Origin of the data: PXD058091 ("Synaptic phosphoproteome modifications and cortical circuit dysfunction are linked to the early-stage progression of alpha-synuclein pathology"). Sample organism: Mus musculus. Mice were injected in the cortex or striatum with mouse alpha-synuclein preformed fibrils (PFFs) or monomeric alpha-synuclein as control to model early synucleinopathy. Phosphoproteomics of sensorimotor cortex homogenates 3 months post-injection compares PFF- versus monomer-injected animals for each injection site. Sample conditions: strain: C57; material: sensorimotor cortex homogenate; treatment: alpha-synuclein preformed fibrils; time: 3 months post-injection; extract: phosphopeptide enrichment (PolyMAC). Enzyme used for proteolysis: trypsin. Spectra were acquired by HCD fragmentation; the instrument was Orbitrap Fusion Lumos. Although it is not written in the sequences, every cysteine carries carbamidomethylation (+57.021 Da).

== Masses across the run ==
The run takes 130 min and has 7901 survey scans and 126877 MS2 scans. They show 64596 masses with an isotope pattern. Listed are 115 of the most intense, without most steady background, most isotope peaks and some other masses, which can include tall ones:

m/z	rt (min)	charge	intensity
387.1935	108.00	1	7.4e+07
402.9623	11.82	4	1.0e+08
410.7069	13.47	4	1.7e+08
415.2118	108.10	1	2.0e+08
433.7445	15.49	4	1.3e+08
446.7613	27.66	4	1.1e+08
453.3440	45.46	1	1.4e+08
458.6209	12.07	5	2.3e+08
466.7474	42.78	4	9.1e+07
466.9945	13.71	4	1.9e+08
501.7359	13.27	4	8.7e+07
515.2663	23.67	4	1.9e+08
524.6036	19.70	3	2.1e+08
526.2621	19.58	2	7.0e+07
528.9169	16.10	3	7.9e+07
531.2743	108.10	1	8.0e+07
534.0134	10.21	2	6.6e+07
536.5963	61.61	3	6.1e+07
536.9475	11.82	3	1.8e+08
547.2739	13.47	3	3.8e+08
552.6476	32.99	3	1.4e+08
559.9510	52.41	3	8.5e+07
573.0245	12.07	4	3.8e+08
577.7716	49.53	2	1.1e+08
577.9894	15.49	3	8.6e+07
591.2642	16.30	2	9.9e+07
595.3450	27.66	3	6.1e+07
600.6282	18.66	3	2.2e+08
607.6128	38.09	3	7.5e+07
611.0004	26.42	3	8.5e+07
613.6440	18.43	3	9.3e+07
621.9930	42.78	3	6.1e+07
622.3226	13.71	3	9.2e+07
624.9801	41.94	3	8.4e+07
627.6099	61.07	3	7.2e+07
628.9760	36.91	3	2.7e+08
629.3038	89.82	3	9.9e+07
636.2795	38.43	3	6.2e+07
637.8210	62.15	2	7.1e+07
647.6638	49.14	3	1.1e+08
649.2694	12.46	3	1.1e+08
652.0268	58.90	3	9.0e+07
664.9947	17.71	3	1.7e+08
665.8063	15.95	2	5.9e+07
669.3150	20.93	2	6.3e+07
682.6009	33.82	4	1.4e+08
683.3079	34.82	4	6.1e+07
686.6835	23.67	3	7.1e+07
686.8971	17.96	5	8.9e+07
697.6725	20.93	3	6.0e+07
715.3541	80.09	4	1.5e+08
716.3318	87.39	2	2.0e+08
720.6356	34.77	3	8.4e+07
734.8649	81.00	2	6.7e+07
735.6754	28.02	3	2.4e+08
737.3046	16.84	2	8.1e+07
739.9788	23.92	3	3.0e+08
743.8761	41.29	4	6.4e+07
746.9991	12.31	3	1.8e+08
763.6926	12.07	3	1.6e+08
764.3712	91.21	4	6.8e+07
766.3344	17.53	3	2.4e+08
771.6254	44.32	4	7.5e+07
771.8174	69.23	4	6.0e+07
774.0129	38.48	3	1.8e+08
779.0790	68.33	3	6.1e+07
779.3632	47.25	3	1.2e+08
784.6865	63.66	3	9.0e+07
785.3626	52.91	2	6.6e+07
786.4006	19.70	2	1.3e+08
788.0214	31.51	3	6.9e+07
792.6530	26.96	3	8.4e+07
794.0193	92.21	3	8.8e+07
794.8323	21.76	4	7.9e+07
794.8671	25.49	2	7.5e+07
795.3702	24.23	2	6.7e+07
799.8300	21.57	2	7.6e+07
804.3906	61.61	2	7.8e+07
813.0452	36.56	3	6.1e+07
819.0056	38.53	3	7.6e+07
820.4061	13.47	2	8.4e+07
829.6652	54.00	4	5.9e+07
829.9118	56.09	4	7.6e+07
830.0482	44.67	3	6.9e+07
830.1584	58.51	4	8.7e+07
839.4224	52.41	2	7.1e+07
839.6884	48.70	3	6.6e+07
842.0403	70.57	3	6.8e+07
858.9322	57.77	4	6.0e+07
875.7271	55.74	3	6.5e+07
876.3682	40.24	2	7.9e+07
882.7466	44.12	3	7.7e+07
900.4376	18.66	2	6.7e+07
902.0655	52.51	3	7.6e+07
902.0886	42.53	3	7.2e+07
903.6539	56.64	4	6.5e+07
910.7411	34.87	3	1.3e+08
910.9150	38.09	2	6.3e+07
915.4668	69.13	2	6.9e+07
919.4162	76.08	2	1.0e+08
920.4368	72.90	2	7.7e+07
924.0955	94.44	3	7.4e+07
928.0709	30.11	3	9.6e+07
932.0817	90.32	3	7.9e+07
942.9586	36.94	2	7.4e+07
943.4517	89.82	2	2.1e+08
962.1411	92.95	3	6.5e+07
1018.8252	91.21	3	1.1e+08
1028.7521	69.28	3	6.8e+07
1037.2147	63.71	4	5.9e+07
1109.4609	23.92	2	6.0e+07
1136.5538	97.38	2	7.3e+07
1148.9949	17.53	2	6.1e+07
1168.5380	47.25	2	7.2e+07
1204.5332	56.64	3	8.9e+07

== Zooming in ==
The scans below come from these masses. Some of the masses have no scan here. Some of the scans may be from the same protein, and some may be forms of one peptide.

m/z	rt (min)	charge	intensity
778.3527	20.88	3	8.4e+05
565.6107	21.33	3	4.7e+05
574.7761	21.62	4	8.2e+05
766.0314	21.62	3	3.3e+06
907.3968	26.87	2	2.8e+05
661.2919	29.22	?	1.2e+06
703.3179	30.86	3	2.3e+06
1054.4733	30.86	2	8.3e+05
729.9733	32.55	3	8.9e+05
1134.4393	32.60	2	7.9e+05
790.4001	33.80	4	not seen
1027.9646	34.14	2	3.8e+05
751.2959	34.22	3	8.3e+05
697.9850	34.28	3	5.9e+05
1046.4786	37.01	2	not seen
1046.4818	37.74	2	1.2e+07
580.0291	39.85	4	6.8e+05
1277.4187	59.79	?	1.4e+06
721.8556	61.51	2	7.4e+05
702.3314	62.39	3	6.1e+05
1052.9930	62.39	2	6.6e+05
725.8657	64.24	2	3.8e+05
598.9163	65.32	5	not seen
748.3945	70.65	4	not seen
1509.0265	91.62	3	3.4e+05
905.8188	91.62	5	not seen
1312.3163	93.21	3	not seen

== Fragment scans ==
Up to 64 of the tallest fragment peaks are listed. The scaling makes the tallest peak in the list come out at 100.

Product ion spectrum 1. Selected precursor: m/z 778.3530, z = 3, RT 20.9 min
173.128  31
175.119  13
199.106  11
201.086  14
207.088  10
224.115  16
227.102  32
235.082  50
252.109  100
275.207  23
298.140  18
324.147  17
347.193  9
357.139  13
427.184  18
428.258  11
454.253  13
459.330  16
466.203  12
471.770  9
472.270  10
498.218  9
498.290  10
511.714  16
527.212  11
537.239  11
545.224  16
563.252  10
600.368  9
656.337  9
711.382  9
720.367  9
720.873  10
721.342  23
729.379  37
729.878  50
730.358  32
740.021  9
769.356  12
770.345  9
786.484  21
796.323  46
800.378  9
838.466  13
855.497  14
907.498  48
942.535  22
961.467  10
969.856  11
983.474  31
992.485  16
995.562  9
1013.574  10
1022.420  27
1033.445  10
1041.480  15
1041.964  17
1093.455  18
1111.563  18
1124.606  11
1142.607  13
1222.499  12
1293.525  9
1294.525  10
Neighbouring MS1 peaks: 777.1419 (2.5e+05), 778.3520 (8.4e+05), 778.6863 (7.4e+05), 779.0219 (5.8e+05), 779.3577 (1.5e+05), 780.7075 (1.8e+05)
Rank 1: NHPGSDTSPEAEASS(+79.97)GGGGVALKK
Conf.: 0.85
Fragment matches: 199.106 internal-PE-CO; 201.086 internal-EA; 224.115 a2+; 227.102 internal-PE; 235.082 b2-NH3+; 252.109 b2+; 275.207 y2+; 298.140 internal-PEA; 357.139 internal-PGSD; 427.184 internal-PEAE; 428.258 y10-H3PO4++; 459.330 y4+; 471.770 y11-H3PO4++; 472.270 y11-H3PO4++ isotope; 498.218 internal-PEAEA; 511.714 b10++; 545.224 internal-PGSDTS; 786.484 y9+; 796.323 b8+; 855.497 y10-H3PO4+; 942.535 y11-H3PO4+; 992.485 y22-H3PO4++; 1013.574 y12-H3PO4+; 1022.420 b10+; 1041.480 y22++; 1093.455 b11+; 1111.563 y12+; 1142.607 y13-H3PO4+; 1222.499 b12+; 1293.525 b13+; 1294.525 b13+ isotope

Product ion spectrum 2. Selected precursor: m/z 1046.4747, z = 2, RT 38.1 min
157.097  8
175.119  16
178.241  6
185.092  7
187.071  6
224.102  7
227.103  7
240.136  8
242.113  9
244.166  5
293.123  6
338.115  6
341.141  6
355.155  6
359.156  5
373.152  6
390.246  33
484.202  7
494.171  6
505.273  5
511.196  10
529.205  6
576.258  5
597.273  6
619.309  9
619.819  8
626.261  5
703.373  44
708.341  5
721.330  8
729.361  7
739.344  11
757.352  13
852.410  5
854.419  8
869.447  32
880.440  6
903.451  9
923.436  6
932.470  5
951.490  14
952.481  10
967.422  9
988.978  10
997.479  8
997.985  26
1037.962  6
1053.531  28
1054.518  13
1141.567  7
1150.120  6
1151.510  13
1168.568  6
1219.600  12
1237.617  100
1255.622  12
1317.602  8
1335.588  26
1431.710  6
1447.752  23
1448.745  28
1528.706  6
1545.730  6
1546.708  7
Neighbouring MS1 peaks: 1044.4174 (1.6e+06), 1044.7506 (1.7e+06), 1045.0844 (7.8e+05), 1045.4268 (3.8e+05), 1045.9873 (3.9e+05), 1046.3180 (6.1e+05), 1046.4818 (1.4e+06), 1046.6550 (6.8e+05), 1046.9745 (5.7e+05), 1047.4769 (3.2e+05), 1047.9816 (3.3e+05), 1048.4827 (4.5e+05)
Rank 1: MGPSSSPIPSPSPS(+79.97)PTDSKR
Conf.: 0.98
Fragment matches: 157.097 internal-PS-CO; 175.119 y1+; 185.092 internal-PS; 224.102 internal-GPS-H2O; 242.113 internal-GPS; 359.156 internal-PSSS; 373.152 b4+; 390.246 y3+; 505.273 y4+; 529.205 b6-H2O+; 576.258 y10++; 619.309 y12-H3PO4++; 626.261 b7-H2O+; 703.373 y6+; 729.361 a8+; 739.344 b8-H2O+; 757.352 b8+; 869.447 y8-H3PO4+; 903.451 y18-H3PO4++; 923.436 b10-H2O+; 967.422 y8+; 997.479 precursor-H3PO4++; 1037.962 precursor-NH3++; 1053.531 y10-H3PO4+; 1151.510 y10+; 1237.617 y12-H3PO4+; 1335.588 y12+; 1447.752 y14-H3PO4+; 1448.745 y14-H3PO4+ isotope; 1528.706 y14-NH3+; 1545.730 y14+

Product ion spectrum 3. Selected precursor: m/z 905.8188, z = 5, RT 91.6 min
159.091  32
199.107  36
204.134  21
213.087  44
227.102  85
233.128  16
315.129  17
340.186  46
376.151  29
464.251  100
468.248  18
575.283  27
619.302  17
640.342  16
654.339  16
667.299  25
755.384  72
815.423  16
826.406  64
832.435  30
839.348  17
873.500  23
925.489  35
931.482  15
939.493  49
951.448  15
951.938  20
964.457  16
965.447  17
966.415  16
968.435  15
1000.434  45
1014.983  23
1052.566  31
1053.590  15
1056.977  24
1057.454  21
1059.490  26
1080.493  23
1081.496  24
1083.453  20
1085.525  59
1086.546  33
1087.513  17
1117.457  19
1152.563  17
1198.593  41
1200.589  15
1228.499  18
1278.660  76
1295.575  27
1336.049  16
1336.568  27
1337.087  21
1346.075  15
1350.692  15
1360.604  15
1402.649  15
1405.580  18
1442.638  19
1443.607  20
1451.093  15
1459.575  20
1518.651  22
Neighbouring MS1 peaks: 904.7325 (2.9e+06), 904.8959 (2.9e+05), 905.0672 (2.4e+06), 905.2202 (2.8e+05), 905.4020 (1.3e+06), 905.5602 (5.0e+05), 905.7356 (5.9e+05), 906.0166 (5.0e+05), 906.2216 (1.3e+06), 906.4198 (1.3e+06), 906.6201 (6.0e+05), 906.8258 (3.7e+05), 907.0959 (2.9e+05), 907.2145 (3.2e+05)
Rank 1: ITDFGMCKENVFPGSTTRTFCGTPDY(+79.97)IAPEIIAYQPYGK
Conf.: 0.20
Other candidates: ITDFGMCKENVFPGSTTRTFCGT(+79.97)PDYIAPEIIAYQPYGK (confidence 0.15); ITDFGMCKENVFPGS(+79.97)TTRTFCGTPDYIAPEIIAYQPYGK (confidence 0.10)
Fragment matches, assuming the first: 204.134 y2+; 340.186 internal-PEI; 464.251 y4+; 575.283 y5-NH3+; 826.406 y7+; 939.493 y8+; 1052.566 y9+; 1278.660 y11+; 1295.575 b11+; 1442.638 b12+
Probable co-eluting peptide: ADQELMTYSHDNIICGITSVSFSK, 3+, precursor 906.09. Ions: 315.129 b3+; 468.248 y4+; 1085.525 y10+; 1518.651 b13+

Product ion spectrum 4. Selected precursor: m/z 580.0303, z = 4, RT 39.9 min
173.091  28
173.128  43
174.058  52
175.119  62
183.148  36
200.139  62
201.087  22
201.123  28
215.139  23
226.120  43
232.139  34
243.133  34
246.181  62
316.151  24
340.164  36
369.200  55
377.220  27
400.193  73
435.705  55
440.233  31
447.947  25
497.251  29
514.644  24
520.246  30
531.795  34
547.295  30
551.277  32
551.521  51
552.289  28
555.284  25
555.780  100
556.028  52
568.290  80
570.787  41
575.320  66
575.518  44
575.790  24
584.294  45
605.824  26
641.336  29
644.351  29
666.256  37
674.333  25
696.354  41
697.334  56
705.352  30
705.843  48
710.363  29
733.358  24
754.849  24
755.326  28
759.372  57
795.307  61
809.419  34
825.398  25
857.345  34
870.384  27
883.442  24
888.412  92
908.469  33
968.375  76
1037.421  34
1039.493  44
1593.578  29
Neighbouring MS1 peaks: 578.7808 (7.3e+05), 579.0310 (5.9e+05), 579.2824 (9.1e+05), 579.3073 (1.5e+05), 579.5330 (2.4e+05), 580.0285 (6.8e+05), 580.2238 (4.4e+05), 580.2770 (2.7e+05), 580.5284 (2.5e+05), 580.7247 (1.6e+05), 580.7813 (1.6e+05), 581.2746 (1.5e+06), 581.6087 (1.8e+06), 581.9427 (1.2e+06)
Rank 1: RSSS(+79.97)PAELELKDDLQQAHGR
Conf.: 0.60
Other candidates: RSS(+79.97)SPAELELKDDLQQAHGR (confidence 0.20); RS(+79.97)SSPAELELKDDLQQAHGR (confidence 0.15)
Fragment matches, assuming the first: 175.119 y1+; 232.139 y2+; 340.164 y6-NH3++; 369.200 y3+; 400.193 b4-H3PO4+; 440.233 y4+; 497.251 b5-H3PO4+; 520.246 y9++; 551.277 y14+++; 568.290 y5+; 575.518 precursor-H2O++++; 575.790 y10-NH3++; 584.294 y10++; 666.256 b6+; 696.354 y6+; 697.334 b12++; 705.352 y12++; 705.843 b13-H3PO4++; 754.849 b13++; 795.307 b7+; 1037.421 b9+; 1039.493 y9+

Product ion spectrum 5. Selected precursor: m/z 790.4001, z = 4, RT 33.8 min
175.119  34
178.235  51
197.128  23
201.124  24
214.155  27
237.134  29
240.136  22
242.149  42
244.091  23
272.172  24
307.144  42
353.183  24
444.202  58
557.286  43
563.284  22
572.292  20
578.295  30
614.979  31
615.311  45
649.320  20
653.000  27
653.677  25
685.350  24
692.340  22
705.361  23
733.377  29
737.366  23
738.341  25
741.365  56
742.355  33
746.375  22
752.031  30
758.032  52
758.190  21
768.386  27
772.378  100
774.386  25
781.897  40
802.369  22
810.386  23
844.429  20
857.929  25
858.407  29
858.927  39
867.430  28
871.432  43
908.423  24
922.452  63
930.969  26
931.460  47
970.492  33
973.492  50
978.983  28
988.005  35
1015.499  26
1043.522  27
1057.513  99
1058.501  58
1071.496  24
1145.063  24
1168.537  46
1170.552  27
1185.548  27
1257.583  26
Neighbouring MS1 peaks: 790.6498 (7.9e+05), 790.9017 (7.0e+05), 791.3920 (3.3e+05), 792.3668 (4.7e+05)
Rank 1: QLQQQREEKEQHGLQLQGEVSQLHCK
Conf.: 0.99
Fragment matches: 214.155 a2+; 242.149 b2+; 307.144 y2+; 353.183 b3-NH3+; 444.202 y3+; 557.286 y4+; 578.295 b14+++; 649.320 b10++; 685.350 y5+; 772.378 y6+; 781.897 b12++; 810.386 b13++; 857.929 b14-H2O++; 858.927 y15-NH3++; 867.430 y15++; 871.432 y7+; 922.452 b15-NH3++; 930.969 b15++; 931.460 y16++; 978.983 b16-NH3++; 1057.513 y9+; 1168.537 y10-NH3+; 1185.548 y10+

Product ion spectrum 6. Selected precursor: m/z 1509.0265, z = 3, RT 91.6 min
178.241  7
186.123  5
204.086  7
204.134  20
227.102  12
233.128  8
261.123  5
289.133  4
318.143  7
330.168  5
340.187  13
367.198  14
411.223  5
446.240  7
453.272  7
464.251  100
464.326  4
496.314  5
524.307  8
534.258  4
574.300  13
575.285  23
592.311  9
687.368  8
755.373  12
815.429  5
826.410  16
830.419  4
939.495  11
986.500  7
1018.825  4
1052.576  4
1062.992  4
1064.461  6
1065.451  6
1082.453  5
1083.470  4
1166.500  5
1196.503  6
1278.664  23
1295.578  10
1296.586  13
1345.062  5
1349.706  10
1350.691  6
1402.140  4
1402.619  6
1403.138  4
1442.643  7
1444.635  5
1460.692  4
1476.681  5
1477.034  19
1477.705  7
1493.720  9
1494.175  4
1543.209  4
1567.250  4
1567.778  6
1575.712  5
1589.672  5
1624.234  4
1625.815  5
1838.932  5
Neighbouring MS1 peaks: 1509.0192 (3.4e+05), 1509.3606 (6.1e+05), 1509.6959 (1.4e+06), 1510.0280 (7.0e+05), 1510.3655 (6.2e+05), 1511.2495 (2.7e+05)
Rank 1: ITDFGMCKENVFPGSTTRTFCGT(+79.97)PDYIAPEIIAYQPYGK
Conf.: 0.35
Other candidates: ITDFGMCKENVFPGS(+79.97)TTRTFCGTPDYIAPEIIAYQPYGK (confidence 0.15); ITDFGMCKENVFPGSTTRT(+79.97)FCGTPDYIAPEIIAYQPYGK (confidence 0.15); ITDFGMCKENVFPGST(+79.97)TRTFCGTPDYIAPEIIAYQPYGK (confidence 0.10)
Fragment matches, assuming the first: 186.123 y2-H2O+; 204.134 y2+; 227.102 internal-PE; 233.128 internal-PY-CO; 261.123 internal-PY; 289.133 internal-CK; 318.143 internal-PYG; 330.168 b3+; 340.187 internal-PEI; 367.198 y3+; 411.223 internal-IAPE; 446.240 y4-H2O+; 453.272 internal-PEII; 464.251 y4+; 524.307 internal-PEIIA; 534.258 b5+; 575.285 y5-NH3+; 592.311 y5+; 687.368 internal-PEIIAY; 755.373 y6+; 826.410 y7+; 939.495 y8+; 1052.576 y9+; 1062.992 b19-H2O++; 1064.461 b9-H2O+; 1065.451 b9-NH3+; 1082.453 b9+; 1196.503 b10+; 1278.664 y11+; 1295.578 b11+; 1296.586 b11+ isotope; 1349.706 y12+; 1442.643 b12+

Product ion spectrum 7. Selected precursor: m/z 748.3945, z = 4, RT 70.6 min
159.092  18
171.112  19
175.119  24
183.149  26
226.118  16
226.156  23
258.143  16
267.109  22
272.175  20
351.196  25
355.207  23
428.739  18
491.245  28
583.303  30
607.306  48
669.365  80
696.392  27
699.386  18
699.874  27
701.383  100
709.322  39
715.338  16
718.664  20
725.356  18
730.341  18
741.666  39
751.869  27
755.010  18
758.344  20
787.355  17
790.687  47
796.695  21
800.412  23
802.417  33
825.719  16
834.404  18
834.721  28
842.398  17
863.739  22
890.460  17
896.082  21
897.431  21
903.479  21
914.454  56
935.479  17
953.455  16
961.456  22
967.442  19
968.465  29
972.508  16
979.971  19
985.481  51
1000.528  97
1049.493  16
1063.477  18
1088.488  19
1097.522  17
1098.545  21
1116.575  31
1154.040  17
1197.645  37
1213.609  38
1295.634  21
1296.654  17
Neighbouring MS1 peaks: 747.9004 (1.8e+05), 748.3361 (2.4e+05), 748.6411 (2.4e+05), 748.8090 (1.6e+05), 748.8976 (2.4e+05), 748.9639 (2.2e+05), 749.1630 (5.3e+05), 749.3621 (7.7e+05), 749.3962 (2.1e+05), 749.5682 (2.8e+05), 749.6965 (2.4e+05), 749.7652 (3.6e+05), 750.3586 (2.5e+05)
Rank 1: KPLPDHVS(+79.97)IVEPKDEILPTTPISEQK
Conf.: 0.90
Fragment matches: 226.156 b2+; 258.143 y2-NH3+; 351.196 y6++; 428.739 b8-H3PO4++; 491.245 y4+; 669.365 y12-H2O++; 696.392 internal-PKDEIL; 701.383 y6+; 802.417 y7+; 903.479 y8+; 1000.528 y9+; 1197.645 b11-H3PO4+; 1295.634 b11+

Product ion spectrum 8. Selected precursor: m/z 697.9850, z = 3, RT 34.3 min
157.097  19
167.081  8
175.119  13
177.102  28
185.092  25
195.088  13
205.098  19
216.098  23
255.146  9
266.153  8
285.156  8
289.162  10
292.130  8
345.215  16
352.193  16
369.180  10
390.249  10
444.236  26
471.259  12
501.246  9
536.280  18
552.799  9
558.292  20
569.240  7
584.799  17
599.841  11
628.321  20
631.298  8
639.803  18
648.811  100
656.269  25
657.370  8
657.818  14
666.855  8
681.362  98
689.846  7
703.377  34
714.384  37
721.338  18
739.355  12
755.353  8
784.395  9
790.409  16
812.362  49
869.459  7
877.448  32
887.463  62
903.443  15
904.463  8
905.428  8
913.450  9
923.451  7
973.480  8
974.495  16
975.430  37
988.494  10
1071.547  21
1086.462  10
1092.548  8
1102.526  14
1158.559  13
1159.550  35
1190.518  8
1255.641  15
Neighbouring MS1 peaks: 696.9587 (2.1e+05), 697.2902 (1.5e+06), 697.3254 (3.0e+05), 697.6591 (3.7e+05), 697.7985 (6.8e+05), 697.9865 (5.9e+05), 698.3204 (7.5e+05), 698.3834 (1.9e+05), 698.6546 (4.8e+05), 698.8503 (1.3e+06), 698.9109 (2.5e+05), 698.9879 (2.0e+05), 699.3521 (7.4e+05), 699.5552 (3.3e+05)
Same neutral mass as scan 2, in a different charge state, but 4 min earlier. A modification may sit on another residue here, which would move the fragments between the two sites. Recurring here: that scan's y1+, y3+ and y6+.
Rank 1: MGPSSS(+79.97)PIPSPSPSPTDSKR
Conf.: 0.60
Other candidates: MGPSS(+79.97)SPIPSPSPSPTDSKR (confidence 0.20); MGPS(+79.97)SSPIPSPSPSPTDSKR (confidence 0.20)
Fragment matches, assuming the first: 175.119 y1+; 352.193 y6++; 369.180 internal-PSPS; 390.249 y3+; 444.236 y8++; 536.280 y10++; 628.321 y12++; 703.377 y6+; 739.355 b8-H3PO4+; 790.409 y7+; 869.459 y8-H2O+; 887.463 y8+; 974.495 y9+; 1071.547 y10+; 1255.641 y12+

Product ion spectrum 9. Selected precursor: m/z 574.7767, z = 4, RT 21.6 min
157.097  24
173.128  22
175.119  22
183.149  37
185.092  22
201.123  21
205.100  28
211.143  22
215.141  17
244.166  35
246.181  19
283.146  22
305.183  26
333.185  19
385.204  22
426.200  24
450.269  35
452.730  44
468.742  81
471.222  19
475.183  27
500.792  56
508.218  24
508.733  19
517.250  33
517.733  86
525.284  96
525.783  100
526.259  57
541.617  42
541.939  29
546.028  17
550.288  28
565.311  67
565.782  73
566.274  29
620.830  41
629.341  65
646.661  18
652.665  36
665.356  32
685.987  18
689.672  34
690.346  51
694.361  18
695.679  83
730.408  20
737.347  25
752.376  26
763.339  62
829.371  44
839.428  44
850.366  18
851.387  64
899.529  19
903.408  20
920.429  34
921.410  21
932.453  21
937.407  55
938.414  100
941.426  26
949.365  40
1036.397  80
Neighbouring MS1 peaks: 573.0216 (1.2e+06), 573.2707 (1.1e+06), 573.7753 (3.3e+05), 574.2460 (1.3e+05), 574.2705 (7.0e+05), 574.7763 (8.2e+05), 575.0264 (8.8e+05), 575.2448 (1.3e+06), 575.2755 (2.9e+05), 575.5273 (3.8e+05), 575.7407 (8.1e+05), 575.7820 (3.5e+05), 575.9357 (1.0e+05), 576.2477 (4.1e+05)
Rank 1: IERQES(+79.97)SEQETPTRGELVK
Conf.: 0.70
Other candidates: IERQESS(+79.97)EQETPTRGELVK (confidence 0.20)
Fragment matches, assuming the first: 215.141 a2+; 246.181 y2+; 450.269 y8++; 471.222 b8-H3PO4++; 500.792 y9++; 550.288 precursor-H3PO4++++; 565.311 y10++; 620.830 y11-NH3++; 629.341 y11++; 899.529 y8+; 920.429 b16-H3PO4++; 941.426 b8-H3PO4+

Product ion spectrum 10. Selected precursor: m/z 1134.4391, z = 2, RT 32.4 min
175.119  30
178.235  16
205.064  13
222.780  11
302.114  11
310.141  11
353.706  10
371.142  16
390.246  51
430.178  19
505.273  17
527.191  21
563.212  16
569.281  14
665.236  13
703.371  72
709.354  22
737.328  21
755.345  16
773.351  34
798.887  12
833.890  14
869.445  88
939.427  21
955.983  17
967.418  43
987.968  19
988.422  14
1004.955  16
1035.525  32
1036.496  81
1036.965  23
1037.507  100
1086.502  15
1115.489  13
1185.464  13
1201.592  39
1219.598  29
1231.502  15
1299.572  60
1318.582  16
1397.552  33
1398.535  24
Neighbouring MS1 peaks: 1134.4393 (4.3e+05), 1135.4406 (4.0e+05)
Relative to scan 2, the neutral mass is about 175.93 Da heavier. The peaks in common include scan 2's y1+, y3+, y4+, y6+ and y8+.
Rank 1: M(+15.99)GPSSSPIPS(+79.97)PS(+79.97)PS(+79.97)PTDSKR
Conf.: 0.98
Fragment matches: 175.119 y1+; 205.064 b2+; 302.114 b3+; 371.142 b4-H2O+; 390.246 y3+; 505.273 y4+; 563.212 b6+; 703.371 y6+; 709.354 b8-CH4SO+; 755.345 b8-H2O+; 773.351 b8+; 869.445 y8-H3PO4+; 939.427 b10-H3PO4+; 967.418 y8+; 1397.552 y12-H3PO4+

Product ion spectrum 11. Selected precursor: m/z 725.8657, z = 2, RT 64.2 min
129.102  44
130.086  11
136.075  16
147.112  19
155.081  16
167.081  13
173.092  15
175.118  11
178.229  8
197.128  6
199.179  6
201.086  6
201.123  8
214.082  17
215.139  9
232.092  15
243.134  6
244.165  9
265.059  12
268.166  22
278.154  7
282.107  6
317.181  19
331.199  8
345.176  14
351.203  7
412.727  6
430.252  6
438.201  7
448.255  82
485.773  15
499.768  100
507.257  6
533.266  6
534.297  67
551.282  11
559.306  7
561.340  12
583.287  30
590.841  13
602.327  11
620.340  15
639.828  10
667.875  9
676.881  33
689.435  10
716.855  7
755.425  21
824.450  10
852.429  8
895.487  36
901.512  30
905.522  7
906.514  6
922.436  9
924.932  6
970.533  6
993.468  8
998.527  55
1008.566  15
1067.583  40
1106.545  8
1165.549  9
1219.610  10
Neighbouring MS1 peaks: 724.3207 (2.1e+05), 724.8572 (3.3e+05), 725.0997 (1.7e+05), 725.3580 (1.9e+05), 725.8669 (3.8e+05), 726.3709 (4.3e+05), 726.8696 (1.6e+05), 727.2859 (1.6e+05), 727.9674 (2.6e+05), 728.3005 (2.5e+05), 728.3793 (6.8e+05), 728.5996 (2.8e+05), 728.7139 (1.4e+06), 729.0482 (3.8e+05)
Rank 1: SSGLLAS(+79.97)PVLDSPK
Conf.: 0.99
Fragment matches: 129.102 y1-H2O+; 130.086 y1-NH3+; 147.112 y1+; 214.082 b3-H2O+; 232.092 b3+; 244.165 y2+; 317.181 a4+; 331.199 y3+; 345.176 b4+; 412.727 y8-H3PO4++; 559.306 y5+; 716.855 precursor-H2O++; 755.425 y7+; 824.450 y8-H3PO4+; 895.487 y9-H3PO4+; 993.468 y9+; 1008.566 y10-H3PO4+; 1106.545 y10+
Probable co-eluting peptide: ATLPS(+79.97)PDKLPGFK, 2+, precursor 725.87. Ions: 173.092 b2+; 351.203 y3+; 448.255 y4+; 561.340 y5+; 689.435 y6+; 901.512 y8+

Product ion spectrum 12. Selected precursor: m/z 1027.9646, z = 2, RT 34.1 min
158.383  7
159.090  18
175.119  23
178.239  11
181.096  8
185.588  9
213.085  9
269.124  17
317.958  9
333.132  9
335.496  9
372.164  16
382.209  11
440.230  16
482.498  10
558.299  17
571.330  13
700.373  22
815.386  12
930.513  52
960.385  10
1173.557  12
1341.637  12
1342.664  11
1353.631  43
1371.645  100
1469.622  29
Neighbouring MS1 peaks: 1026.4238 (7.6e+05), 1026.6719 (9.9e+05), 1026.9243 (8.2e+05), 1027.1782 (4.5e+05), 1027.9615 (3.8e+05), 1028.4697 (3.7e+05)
Rank 1: WGQTLPTTS(+79.97)STDEGNPKR
Conf.: 0.30
Other candidates: WGQTLPTTSS(+79.97)TDEGNPKR (confidence 0.25); WGQTLPTTSST(+79.97)DEGNPKR (confidence 0.15); WGQTLPTT(+79.97)SSTDEGNPKR (confidence 0.15)
Fragment matches, assuming the first: 159.090 W immonium; 175.119 y1+; 269.124 internal-GNP; 372.164 b3+; 571.330 y5+; 700.373 y6+; 1173.557 y11-H3PO4+; 1371.645 y13-H3PO4+; 1469.622 y13+

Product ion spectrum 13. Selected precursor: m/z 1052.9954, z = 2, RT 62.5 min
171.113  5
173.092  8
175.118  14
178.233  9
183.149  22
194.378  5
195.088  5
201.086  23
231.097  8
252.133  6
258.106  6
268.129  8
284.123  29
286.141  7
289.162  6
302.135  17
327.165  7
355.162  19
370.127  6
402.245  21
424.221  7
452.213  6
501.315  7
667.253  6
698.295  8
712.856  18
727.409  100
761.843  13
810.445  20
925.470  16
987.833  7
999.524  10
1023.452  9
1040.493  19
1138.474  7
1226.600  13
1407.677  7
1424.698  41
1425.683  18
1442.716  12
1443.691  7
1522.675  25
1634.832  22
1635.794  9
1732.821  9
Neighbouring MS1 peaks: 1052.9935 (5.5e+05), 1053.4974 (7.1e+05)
Rank 1: AETAPLPTSVDDT(+79.97)PEVLNR
Conf.: 0.99
Fragment matches: 173.092 a2+; 175.118 y1+; 201.086 b2+; 231.097 internal-ET; 268.129 internal-PTS-H2O; 284.123 b3-H2O+; 286.141 internal-PTS; 289.162 y2+; 302.135 b3+; 355.162 b4-H2O+; 402.245 y3+; 452.213 b5-H2O+; 501.315 y4+; 712.856 y13-H3PO4++; 727.409 y6+; 761.843 y13++; 810.445 y7-H3PO4+; 925.470 y8-H3PO4+; 1023.452 y8+; 1040.493 y9-H3PO4+; 1138.474 y9+; 1226.600 y11-H3PO4+; 1424.698 y13-H3PO4+; 1522.675 y13+; 1634.832 y15-H3PO4+; 1732.821 y15+

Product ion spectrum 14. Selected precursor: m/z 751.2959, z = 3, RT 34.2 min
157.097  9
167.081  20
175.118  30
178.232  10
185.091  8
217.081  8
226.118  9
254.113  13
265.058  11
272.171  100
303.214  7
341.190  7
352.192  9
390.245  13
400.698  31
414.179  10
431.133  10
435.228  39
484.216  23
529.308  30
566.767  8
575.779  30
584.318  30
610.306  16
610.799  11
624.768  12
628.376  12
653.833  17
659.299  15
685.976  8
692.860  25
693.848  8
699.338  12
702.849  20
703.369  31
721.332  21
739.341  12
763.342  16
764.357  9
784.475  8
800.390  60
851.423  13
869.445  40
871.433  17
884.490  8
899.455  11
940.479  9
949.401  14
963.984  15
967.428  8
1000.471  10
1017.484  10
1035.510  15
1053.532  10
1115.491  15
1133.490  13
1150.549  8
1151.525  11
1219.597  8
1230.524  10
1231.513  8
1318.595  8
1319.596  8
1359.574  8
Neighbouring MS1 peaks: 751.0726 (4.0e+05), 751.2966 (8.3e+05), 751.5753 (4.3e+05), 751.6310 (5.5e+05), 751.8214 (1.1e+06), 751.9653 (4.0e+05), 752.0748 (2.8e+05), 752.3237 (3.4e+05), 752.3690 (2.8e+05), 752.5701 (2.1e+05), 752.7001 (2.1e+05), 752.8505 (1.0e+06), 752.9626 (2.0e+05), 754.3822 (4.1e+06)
Relative to scan 2, the neutral mass is about 159.93 Da heavier. Recurring here: scan 2's y1+, y3+, y6+, y8+ and y10+.
Rank 1: MGPSSS(+79.97)PIPS(+79.97)PSPS(+79.97)PTDSKR
Conf.: 0.55
Other candidates: MGPSS(+79.97)SPIPS(+79.97)PSPS(+79.97)PTDSKR (confidence 0.15); MGPS(+79.97)SSPIPS(+79.97)PSPS(+79.97)PTDSKR (confidence 0.15)
Fragment matches, assuming the first: 175.118 y1+; 303.214 y2+; 352.192 y6++; 390.245 y3+; 435.228 y8-H3PO4++; 484.216 y8++; 659.299 y12-H3PO4++; 703.369 y6+; 739.341 b8-H3PO4+; 764.357 y14-H3PO4++; 869.445 y8-H3PO4+; 949.401 y8-H2O+; 967.428 y8+; 1053.532 y10-H3PO4+; 1133.490 y10-H2O+; 1151.525 y10+

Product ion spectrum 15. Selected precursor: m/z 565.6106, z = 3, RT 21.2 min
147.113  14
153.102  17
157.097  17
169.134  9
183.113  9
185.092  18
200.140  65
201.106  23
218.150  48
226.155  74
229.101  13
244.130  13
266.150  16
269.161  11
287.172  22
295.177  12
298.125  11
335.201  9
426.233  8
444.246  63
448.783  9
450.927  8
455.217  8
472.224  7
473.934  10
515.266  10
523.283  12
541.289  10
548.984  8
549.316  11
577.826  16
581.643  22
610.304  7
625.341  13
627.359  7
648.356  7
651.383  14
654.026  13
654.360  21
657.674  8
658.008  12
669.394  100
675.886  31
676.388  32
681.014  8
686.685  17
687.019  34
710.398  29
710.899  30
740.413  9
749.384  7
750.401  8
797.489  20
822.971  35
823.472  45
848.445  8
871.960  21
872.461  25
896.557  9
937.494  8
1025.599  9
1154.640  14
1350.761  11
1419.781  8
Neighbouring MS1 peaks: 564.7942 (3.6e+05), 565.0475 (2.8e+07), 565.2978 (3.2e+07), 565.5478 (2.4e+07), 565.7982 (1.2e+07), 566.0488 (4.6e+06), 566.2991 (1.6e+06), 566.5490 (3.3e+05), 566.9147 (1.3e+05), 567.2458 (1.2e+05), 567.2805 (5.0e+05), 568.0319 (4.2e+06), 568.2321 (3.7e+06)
Rank 1: EEVTELMSQIETSAK
Conf.: 0.60
Fragment matches: 147.113 y1+; 200.140 y2-H2O+; 218.150 y2+; 287.172 y3-H2O+; 610.304 y11-NH3++; 648.356 y6+

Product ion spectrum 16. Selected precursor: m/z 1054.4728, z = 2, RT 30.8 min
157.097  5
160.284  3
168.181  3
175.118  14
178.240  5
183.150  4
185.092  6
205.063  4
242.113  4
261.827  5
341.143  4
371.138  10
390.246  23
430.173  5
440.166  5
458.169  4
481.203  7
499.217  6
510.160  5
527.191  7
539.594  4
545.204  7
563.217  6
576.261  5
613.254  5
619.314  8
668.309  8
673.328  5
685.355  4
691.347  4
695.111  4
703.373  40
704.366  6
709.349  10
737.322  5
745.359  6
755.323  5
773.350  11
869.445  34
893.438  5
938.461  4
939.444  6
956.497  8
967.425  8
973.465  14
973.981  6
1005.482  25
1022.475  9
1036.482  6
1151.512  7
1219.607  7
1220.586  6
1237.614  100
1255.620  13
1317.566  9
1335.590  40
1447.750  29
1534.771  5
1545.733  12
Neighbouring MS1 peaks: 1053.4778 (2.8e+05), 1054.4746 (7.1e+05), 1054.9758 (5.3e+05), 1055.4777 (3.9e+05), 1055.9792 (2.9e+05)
Against scan 10, the neutral mass is about 159.93 Da lighter. Recurring here: that scan's b2+, b6+, b8+, y1+, y3+, y6+ and y8+.
Rank 1: M(+15.99)GPSSSPIPSPSPS(+79.97)PTDSKR
Conf.: 0.98
Fragment matches: 157.097 internal-PS-CO; 175.118 y1+; 185.092 internal-PS; 205.063 b2+; 242.113 internal-GPS; 371.138 b4-H2O+; 390.246 y3+; 458.169 b5-H2O+; 499.217 b6-CH4SO+; 545.204 b6-H2O+; 563.217 b6+; 576.261 y10++; 619.314 y12-H3PO4++; 668.309 y12++; 685.355 y6-H2O+; 703.373 y6+; 709.349 b8-CH4SO+; 745.359 a8+; 773.350 b8+; 869.445 y8-H3PO4+; 893.438 b10-CH4SO+; 967.425 y8+; 1005.482 precursor-H3PO4++; 1022.475 precursor-CH4SO++; 1036.482 b11-H2O+; 1151.512 y10+; 1237.614 y12-H3PO4+; 1317.566 y12-H2O+; 1335.590 y12+; 1447.750 y14-H3PO4+; 1534.771 y15-H3PO4+; 1545.733 y14+

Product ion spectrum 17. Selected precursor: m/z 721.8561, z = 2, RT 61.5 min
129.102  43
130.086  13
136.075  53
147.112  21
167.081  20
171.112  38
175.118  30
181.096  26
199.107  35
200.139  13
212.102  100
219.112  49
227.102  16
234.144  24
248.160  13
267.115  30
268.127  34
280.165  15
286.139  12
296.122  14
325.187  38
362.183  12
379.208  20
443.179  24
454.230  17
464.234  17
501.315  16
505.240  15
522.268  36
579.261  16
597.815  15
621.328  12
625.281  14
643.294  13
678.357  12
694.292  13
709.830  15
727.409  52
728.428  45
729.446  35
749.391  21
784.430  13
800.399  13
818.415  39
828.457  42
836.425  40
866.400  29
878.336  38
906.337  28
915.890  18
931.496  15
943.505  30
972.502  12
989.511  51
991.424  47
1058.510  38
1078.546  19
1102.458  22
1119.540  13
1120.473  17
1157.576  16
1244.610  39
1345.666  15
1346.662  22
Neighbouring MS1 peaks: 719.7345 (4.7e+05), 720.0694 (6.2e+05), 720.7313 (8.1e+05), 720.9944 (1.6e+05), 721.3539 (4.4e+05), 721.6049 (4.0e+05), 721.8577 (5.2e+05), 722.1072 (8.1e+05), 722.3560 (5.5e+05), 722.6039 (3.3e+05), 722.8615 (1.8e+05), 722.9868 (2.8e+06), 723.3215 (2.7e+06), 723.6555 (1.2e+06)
Compared with scan 13, the neutral mass is about 662.28 Da lighter. Recurring here: that scan's y1+, y4+ and y6+.
Rank 1: PTSVDDTPEVLNR
Conf.: 0.99
Fragment matches: 171.112 a2+; 175.118 y1+; 181.096 b2-H2O+; 199.107 b2+; 268.127 b3-H2O+; 286.139 b3+; 443.179 internal-DTPE; 501.315 y4+; 727.409 y6+; 828.457 y7+; 1058.510 y9+; 1157.576 y10+; 1244.610 y11+; 1345.666 y12+; 1346.662 y12+ isotope

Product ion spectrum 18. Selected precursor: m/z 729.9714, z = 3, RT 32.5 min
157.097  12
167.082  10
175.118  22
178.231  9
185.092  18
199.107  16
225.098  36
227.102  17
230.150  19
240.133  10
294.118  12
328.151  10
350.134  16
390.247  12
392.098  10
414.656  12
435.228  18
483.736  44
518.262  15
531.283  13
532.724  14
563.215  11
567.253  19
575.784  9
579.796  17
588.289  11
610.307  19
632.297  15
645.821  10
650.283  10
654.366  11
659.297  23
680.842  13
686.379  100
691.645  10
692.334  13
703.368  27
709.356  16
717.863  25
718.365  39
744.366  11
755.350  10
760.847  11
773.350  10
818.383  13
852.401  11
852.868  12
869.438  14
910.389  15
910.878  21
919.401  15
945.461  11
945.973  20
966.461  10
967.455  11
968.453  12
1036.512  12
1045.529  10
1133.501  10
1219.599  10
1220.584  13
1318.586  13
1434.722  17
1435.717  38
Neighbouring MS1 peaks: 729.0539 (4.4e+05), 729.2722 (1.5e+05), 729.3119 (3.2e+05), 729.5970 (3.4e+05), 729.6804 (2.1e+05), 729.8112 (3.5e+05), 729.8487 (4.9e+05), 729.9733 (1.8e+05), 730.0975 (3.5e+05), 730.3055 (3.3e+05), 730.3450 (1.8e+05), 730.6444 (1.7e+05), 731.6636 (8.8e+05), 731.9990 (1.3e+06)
Compared with scan 16, the neutral mass is about 79.96 Da heavier. The peaks in common include that scan's b6+, b8+, y1+, y3+ and y6+.
Rank 1: M(+15.99)GPSSSPIPSPS(+79.97)PS(+79.97)PTDSKR
Conf.: 0.85
Fragment matches: 175.118 y1+; 390.247 y3+; 435.228 y8-H3PO4++; 563.215 b6+; 567.253 y10-H3PO4++; 659.297 y12-H3PO4++; 703.368 y6+; 709.356 b8-CH4SO+; 755.350 b8-H2O+; 773.350 b8+; 852.401 b9-H2O+; 869.438 y8-H3PO4+; 1133.501 y10-H3PO4+

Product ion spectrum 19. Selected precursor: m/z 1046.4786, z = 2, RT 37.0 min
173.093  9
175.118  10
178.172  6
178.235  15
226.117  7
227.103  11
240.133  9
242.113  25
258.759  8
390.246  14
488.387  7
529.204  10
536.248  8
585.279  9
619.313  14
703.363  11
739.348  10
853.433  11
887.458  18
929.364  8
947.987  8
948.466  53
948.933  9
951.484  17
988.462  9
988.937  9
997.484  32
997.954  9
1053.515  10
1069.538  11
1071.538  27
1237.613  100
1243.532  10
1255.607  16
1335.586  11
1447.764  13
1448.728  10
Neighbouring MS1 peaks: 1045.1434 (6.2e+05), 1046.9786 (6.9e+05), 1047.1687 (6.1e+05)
Same precursor as scan 2. A modification may sit on another residue here, which would move the fragments between the two sites. Recurring here: that scan's y1+, y3+, y6+ and y12+.
Rank 1: MGPSSSPIPS(+79.97)PSPSPTDSKR
Conf.: 0.85
Fragment matches: 175.118 y1+; 242.113 internal-GPS; 390.246 y3+; 529.204 b6-H2O+; 619.313 y12-H3PO4++; 703.363 y6+; 739.348 b8-H2O+; 887.458 y8+; 997.484 precursor-H3PO4++; 1053.515 y10-H2O+; 1071.538 y10+; 1237.613 y12-H3PO4+; 1335.586 y12+; 1447.764 y14-H3PO4+

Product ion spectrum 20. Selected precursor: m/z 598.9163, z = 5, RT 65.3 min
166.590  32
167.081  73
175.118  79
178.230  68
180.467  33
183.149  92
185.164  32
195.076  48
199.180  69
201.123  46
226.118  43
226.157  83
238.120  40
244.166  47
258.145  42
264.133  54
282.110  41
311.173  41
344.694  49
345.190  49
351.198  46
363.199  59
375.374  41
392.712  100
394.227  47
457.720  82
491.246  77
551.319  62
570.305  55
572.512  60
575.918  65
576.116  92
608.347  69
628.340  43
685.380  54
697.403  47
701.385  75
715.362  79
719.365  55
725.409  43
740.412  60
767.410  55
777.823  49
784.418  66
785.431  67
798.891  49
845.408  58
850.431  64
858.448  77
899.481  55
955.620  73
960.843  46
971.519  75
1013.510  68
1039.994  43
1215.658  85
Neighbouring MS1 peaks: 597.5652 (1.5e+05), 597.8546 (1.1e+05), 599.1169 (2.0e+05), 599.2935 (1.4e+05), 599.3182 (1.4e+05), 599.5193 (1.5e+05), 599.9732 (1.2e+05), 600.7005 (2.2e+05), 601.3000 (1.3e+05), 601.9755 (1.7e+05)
The same neutral mass as scan 7, at another charge, but 5 min earlier. A modification may sit on another residue here, which would move the fragments between the two sites. Shared peaks include that scan's b2+, y4+, y6+ and y6++.
Rank 1: KPLPDHVSIVEPKDEILPTT(+79.97)PISEQK
Conf.: 0.75
Other candidates: KPLPDHVSIVEPKDEILPT(+79.97)TPISEQK (confidence 0.10)
Fragment matches, assuming the first: 226.157 b2+; 258.145 y2-NH3+; 344.694 b6++; 351.198 y6++; 392.712 y7-H3PO4++; 394.227 b7++; 491.246 y4+; 551.319 b5+; 608.347 b11++; 701.385 y6+; 784.418 y7-H3PO4+; 899.481 b16++; 1215.658 b11+

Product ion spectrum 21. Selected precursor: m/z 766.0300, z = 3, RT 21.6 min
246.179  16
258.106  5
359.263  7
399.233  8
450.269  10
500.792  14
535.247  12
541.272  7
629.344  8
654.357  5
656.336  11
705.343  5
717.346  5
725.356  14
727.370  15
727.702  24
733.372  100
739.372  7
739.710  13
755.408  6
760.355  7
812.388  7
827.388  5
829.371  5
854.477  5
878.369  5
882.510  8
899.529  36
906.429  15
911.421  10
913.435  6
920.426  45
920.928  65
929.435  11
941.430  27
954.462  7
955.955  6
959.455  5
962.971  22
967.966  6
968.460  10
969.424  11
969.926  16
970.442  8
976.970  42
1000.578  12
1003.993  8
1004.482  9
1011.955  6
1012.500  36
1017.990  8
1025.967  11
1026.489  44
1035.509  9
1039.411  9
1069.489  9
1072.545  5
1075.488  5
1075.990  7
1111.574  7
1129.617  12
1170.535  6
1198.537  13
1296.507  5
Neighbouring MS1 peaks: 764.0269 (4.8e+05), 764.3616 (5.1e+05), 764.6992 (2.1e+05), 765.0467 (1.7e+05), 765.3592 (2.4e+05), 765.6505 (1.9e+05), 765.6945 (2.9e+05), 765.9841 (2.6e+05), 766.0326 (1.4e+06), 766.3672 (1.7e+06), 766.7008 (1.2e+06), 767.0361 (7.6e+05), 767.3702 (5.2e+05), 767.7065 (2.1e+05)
Rank 1: IERQES(+79.97)SEQETPTRGELVK
Conf.: 0.65
Other candidates: IERQESS(+79.97)EQETPTRGELVK (confidence 0.30)
Fragment matches, assuming the first: 246.179 y2+; 258.106 internal-QE; 359.263 y3+; 399.233 b3+; 450.269 y8++; 500.792 y9++; 535.247 b9-H3PO4++; 541.272 internal-PTRGE; 629.344 y11++; 654.357 internal-PTRGEL; 656.336 b5+; 725.356 b6-H3PO4+; 733.372 precursor-H3PO4+++; 760.355 precursor-NH3+++; 812.388 b7-H3PO4+; 827.388 b14-H3PO4++; 882.510 y8-NH3+; 899.529 y8+; 920.426 b16-H3PO4++; 920.928 b16-H3PO4++ isotope; 941.430 b8-H3PO4+; 969.424 b16++; 969.926 b16++ isotope; 976.970 b17-H3PO4++; 1000.578 y9+; 1025.967 b17++; 1026.489 b18-H3PO4++; 1039.411 b8+; 1069.489 b9-H3PO4+; 1075.488 b18++; 1075.990 b18++ isotope; 1129.617 y10+; 1198.537 b10-H3PO4+; 1296.507 b10+

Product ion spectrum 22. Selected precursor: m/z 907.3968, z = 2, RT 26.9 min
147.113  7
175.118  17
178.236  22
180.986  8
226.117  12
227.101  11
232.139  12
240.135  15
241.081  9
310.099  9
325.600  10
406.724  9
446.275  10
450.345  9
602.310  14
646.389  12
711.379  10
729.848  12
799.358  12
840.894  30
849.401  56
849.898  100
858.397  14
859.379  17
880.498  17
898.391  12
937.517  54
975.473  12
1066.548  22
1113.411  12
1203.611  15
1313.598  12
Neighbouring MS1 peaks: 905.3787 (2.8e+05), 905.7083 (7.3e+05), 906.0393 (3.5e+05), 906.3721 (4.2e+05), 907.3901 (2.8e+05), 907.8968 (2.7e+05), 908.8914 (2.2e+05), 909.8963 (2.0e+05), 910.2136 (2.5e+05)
Rank 1: QES(+79.97)ADHEGPHSLTLGR
Conf.: 0.99
Fragment matches: 175.118 y1+; 232.139 y2+; 241.081 b2-NH3+; 446.275 y4+; 602.310 y11++; 646.389 y6+; 729.848 y14-H3PO4++; 858.397 precursor-H3PO4++; 880.498 y8+; 898.391 precursor-H2O++; 937.517 y9+; 1066.548 y10+; 1203.611 y11+

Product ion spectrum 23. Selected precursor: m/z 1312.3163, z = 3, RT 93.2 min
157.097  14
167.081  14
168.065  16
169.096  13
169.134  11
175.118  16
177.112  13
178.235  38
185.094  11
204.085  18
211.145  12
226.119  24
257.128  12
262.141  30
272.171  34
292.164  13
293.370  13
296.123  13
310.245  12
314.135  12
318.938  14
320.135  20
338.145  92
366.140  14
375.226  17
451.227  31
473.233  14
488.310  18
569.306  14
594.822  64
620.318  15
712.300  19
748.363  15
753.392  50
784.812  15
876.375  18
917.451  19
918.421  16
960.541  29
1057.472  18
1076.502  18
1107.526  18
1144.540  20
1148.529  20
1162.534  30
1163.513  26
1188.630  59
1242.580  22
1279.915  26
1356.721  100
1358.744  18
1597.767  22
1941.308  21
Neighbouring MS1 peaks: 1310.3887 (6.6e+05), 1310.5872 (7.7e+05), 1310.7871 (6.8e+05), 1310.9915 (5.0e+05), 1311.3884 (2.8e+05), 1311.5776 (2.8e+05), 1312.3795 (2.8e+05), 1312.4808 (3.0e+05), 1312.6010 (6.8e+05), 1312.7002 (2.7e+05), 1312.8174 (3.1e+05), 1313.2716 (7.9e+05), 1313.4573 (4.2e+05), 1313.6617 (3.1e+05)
Rank 1: not identified

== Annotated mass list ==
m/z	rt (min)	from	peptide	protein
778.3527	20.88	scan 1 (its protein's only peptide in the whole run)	NHPGSDTSPEAEASS(+79.97)GGGGVALKK	Slc7a8 (rests on one peptide)
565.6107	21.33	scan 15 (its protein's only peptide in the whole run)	EEVTELMSQIETSAK (uncertain)	Gcc2, if the peptide is right (rests on one peptide)
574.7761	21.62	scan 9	IERQES(+79.97)SEQETPTRGELVK (site uncertain)	Sptbn4
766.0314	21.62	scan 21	IERQES(+79.97)SEQETPTRGELVK (site uncertain)	Sptbn4
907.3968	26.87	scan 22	QES(+79.97)ADHEGPHSLTLGR	Sptbn4
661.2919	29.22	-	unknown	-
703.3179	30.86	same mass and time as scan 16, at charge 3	M(+15.99)GPSSSPIPSPSPS(+79.97)PTDSKR	Prkcg
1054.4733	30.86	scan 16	M(+15.99)GPSSSPIPSPSPS(+79.97)PTDSKR	Prkcg
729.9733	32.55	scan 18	M(+15.99)GPSSSPIPSPS(+79.97)PS(+79.97)PTDSKR	Prkcg
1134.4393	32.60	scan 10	M(+15.99)GPSSSPIPS(+79.97)PS(+79.97)PS(+79.97)PTDSKR	Prkcg
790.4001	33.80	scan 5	QLQQQREEKEQHGLQLQGEVSQLHCK	Eea1
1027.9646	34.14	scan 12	WGQTLPTTS(+79.97)STDEGNPKR (site uncertain)	Sptbn4
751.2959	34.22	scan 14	MGPSSS(+79.97)PIPS(+79.97)PSPS(+79.97)PTDSKR (site uncertain)	Prkcg
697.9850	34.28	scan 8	MGPSSS(+79.97)PIPSPSPSPTDSKR (site uncertain)	Prkcg
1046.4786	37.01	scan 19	MGPSSSPIPS(+79.97)PSPSPTDSKR	Prkcg
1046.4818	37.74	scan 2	MGPSSSPIPSPSPS(+79.97)PTDSKR	Prkcg
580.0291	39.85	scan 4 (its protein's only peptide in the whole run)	RSSS(+79.97)PAELELKDDLQQAHGR (site uncertain)	Ralgapa2 (rests on one peptide)
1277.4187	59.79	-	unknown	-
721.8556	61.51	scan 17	PTSVDDTPEVLNR	Cds2
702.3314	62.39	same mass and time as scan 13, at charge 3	AETAPLPTSVDDT(+79.97)PEVLNR	Cds2
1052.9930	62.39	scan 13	AETAPLPTSVDDT(+79.97)PEVLNR	Cds2
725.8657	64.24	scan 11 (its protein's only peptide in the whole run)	SSGLLAS(+79.97)PVLDSPK	Plekhm3 (rests on one peptide)
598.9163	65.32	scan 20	KPLPDHVSIVEPKDEILPTT(+79.97)PISEQK (site uncertain)	Rps3
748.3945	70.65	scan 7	KPLPDHVS(+79.97)IVEPKDEILPTTPISEQK	Rps3
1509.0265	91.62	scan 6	ITDFGMCKENVFPGSTTRTFCGT(+79.97)PDYIAPEIIAYQPYGK (only a guess)	Prkcg, if the peptide is right
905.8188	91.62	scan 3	ITDFGMCKENVFPGSTTRTFCGTPDY(+79.97)IAPEIIAYQPYGK (only a guess)	Prkcg, if the peptide is right
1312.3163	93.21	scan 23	unknown	-

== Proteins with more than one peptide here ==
- Scans 9, 12, 21 and 22: 3 peptides of Spectrin beta chain (Sptbn4, Q8VIE5). These scans cover residues 2266-2281, 2296-2314 and 2532-2549 of its 2561 residues.
- Scans 13 and 17: 2 peptides of Phosphatidate cytidylyltransferase 2 (Cds2, Q99L43). These scans cover residues 38-56 of its 444 residues.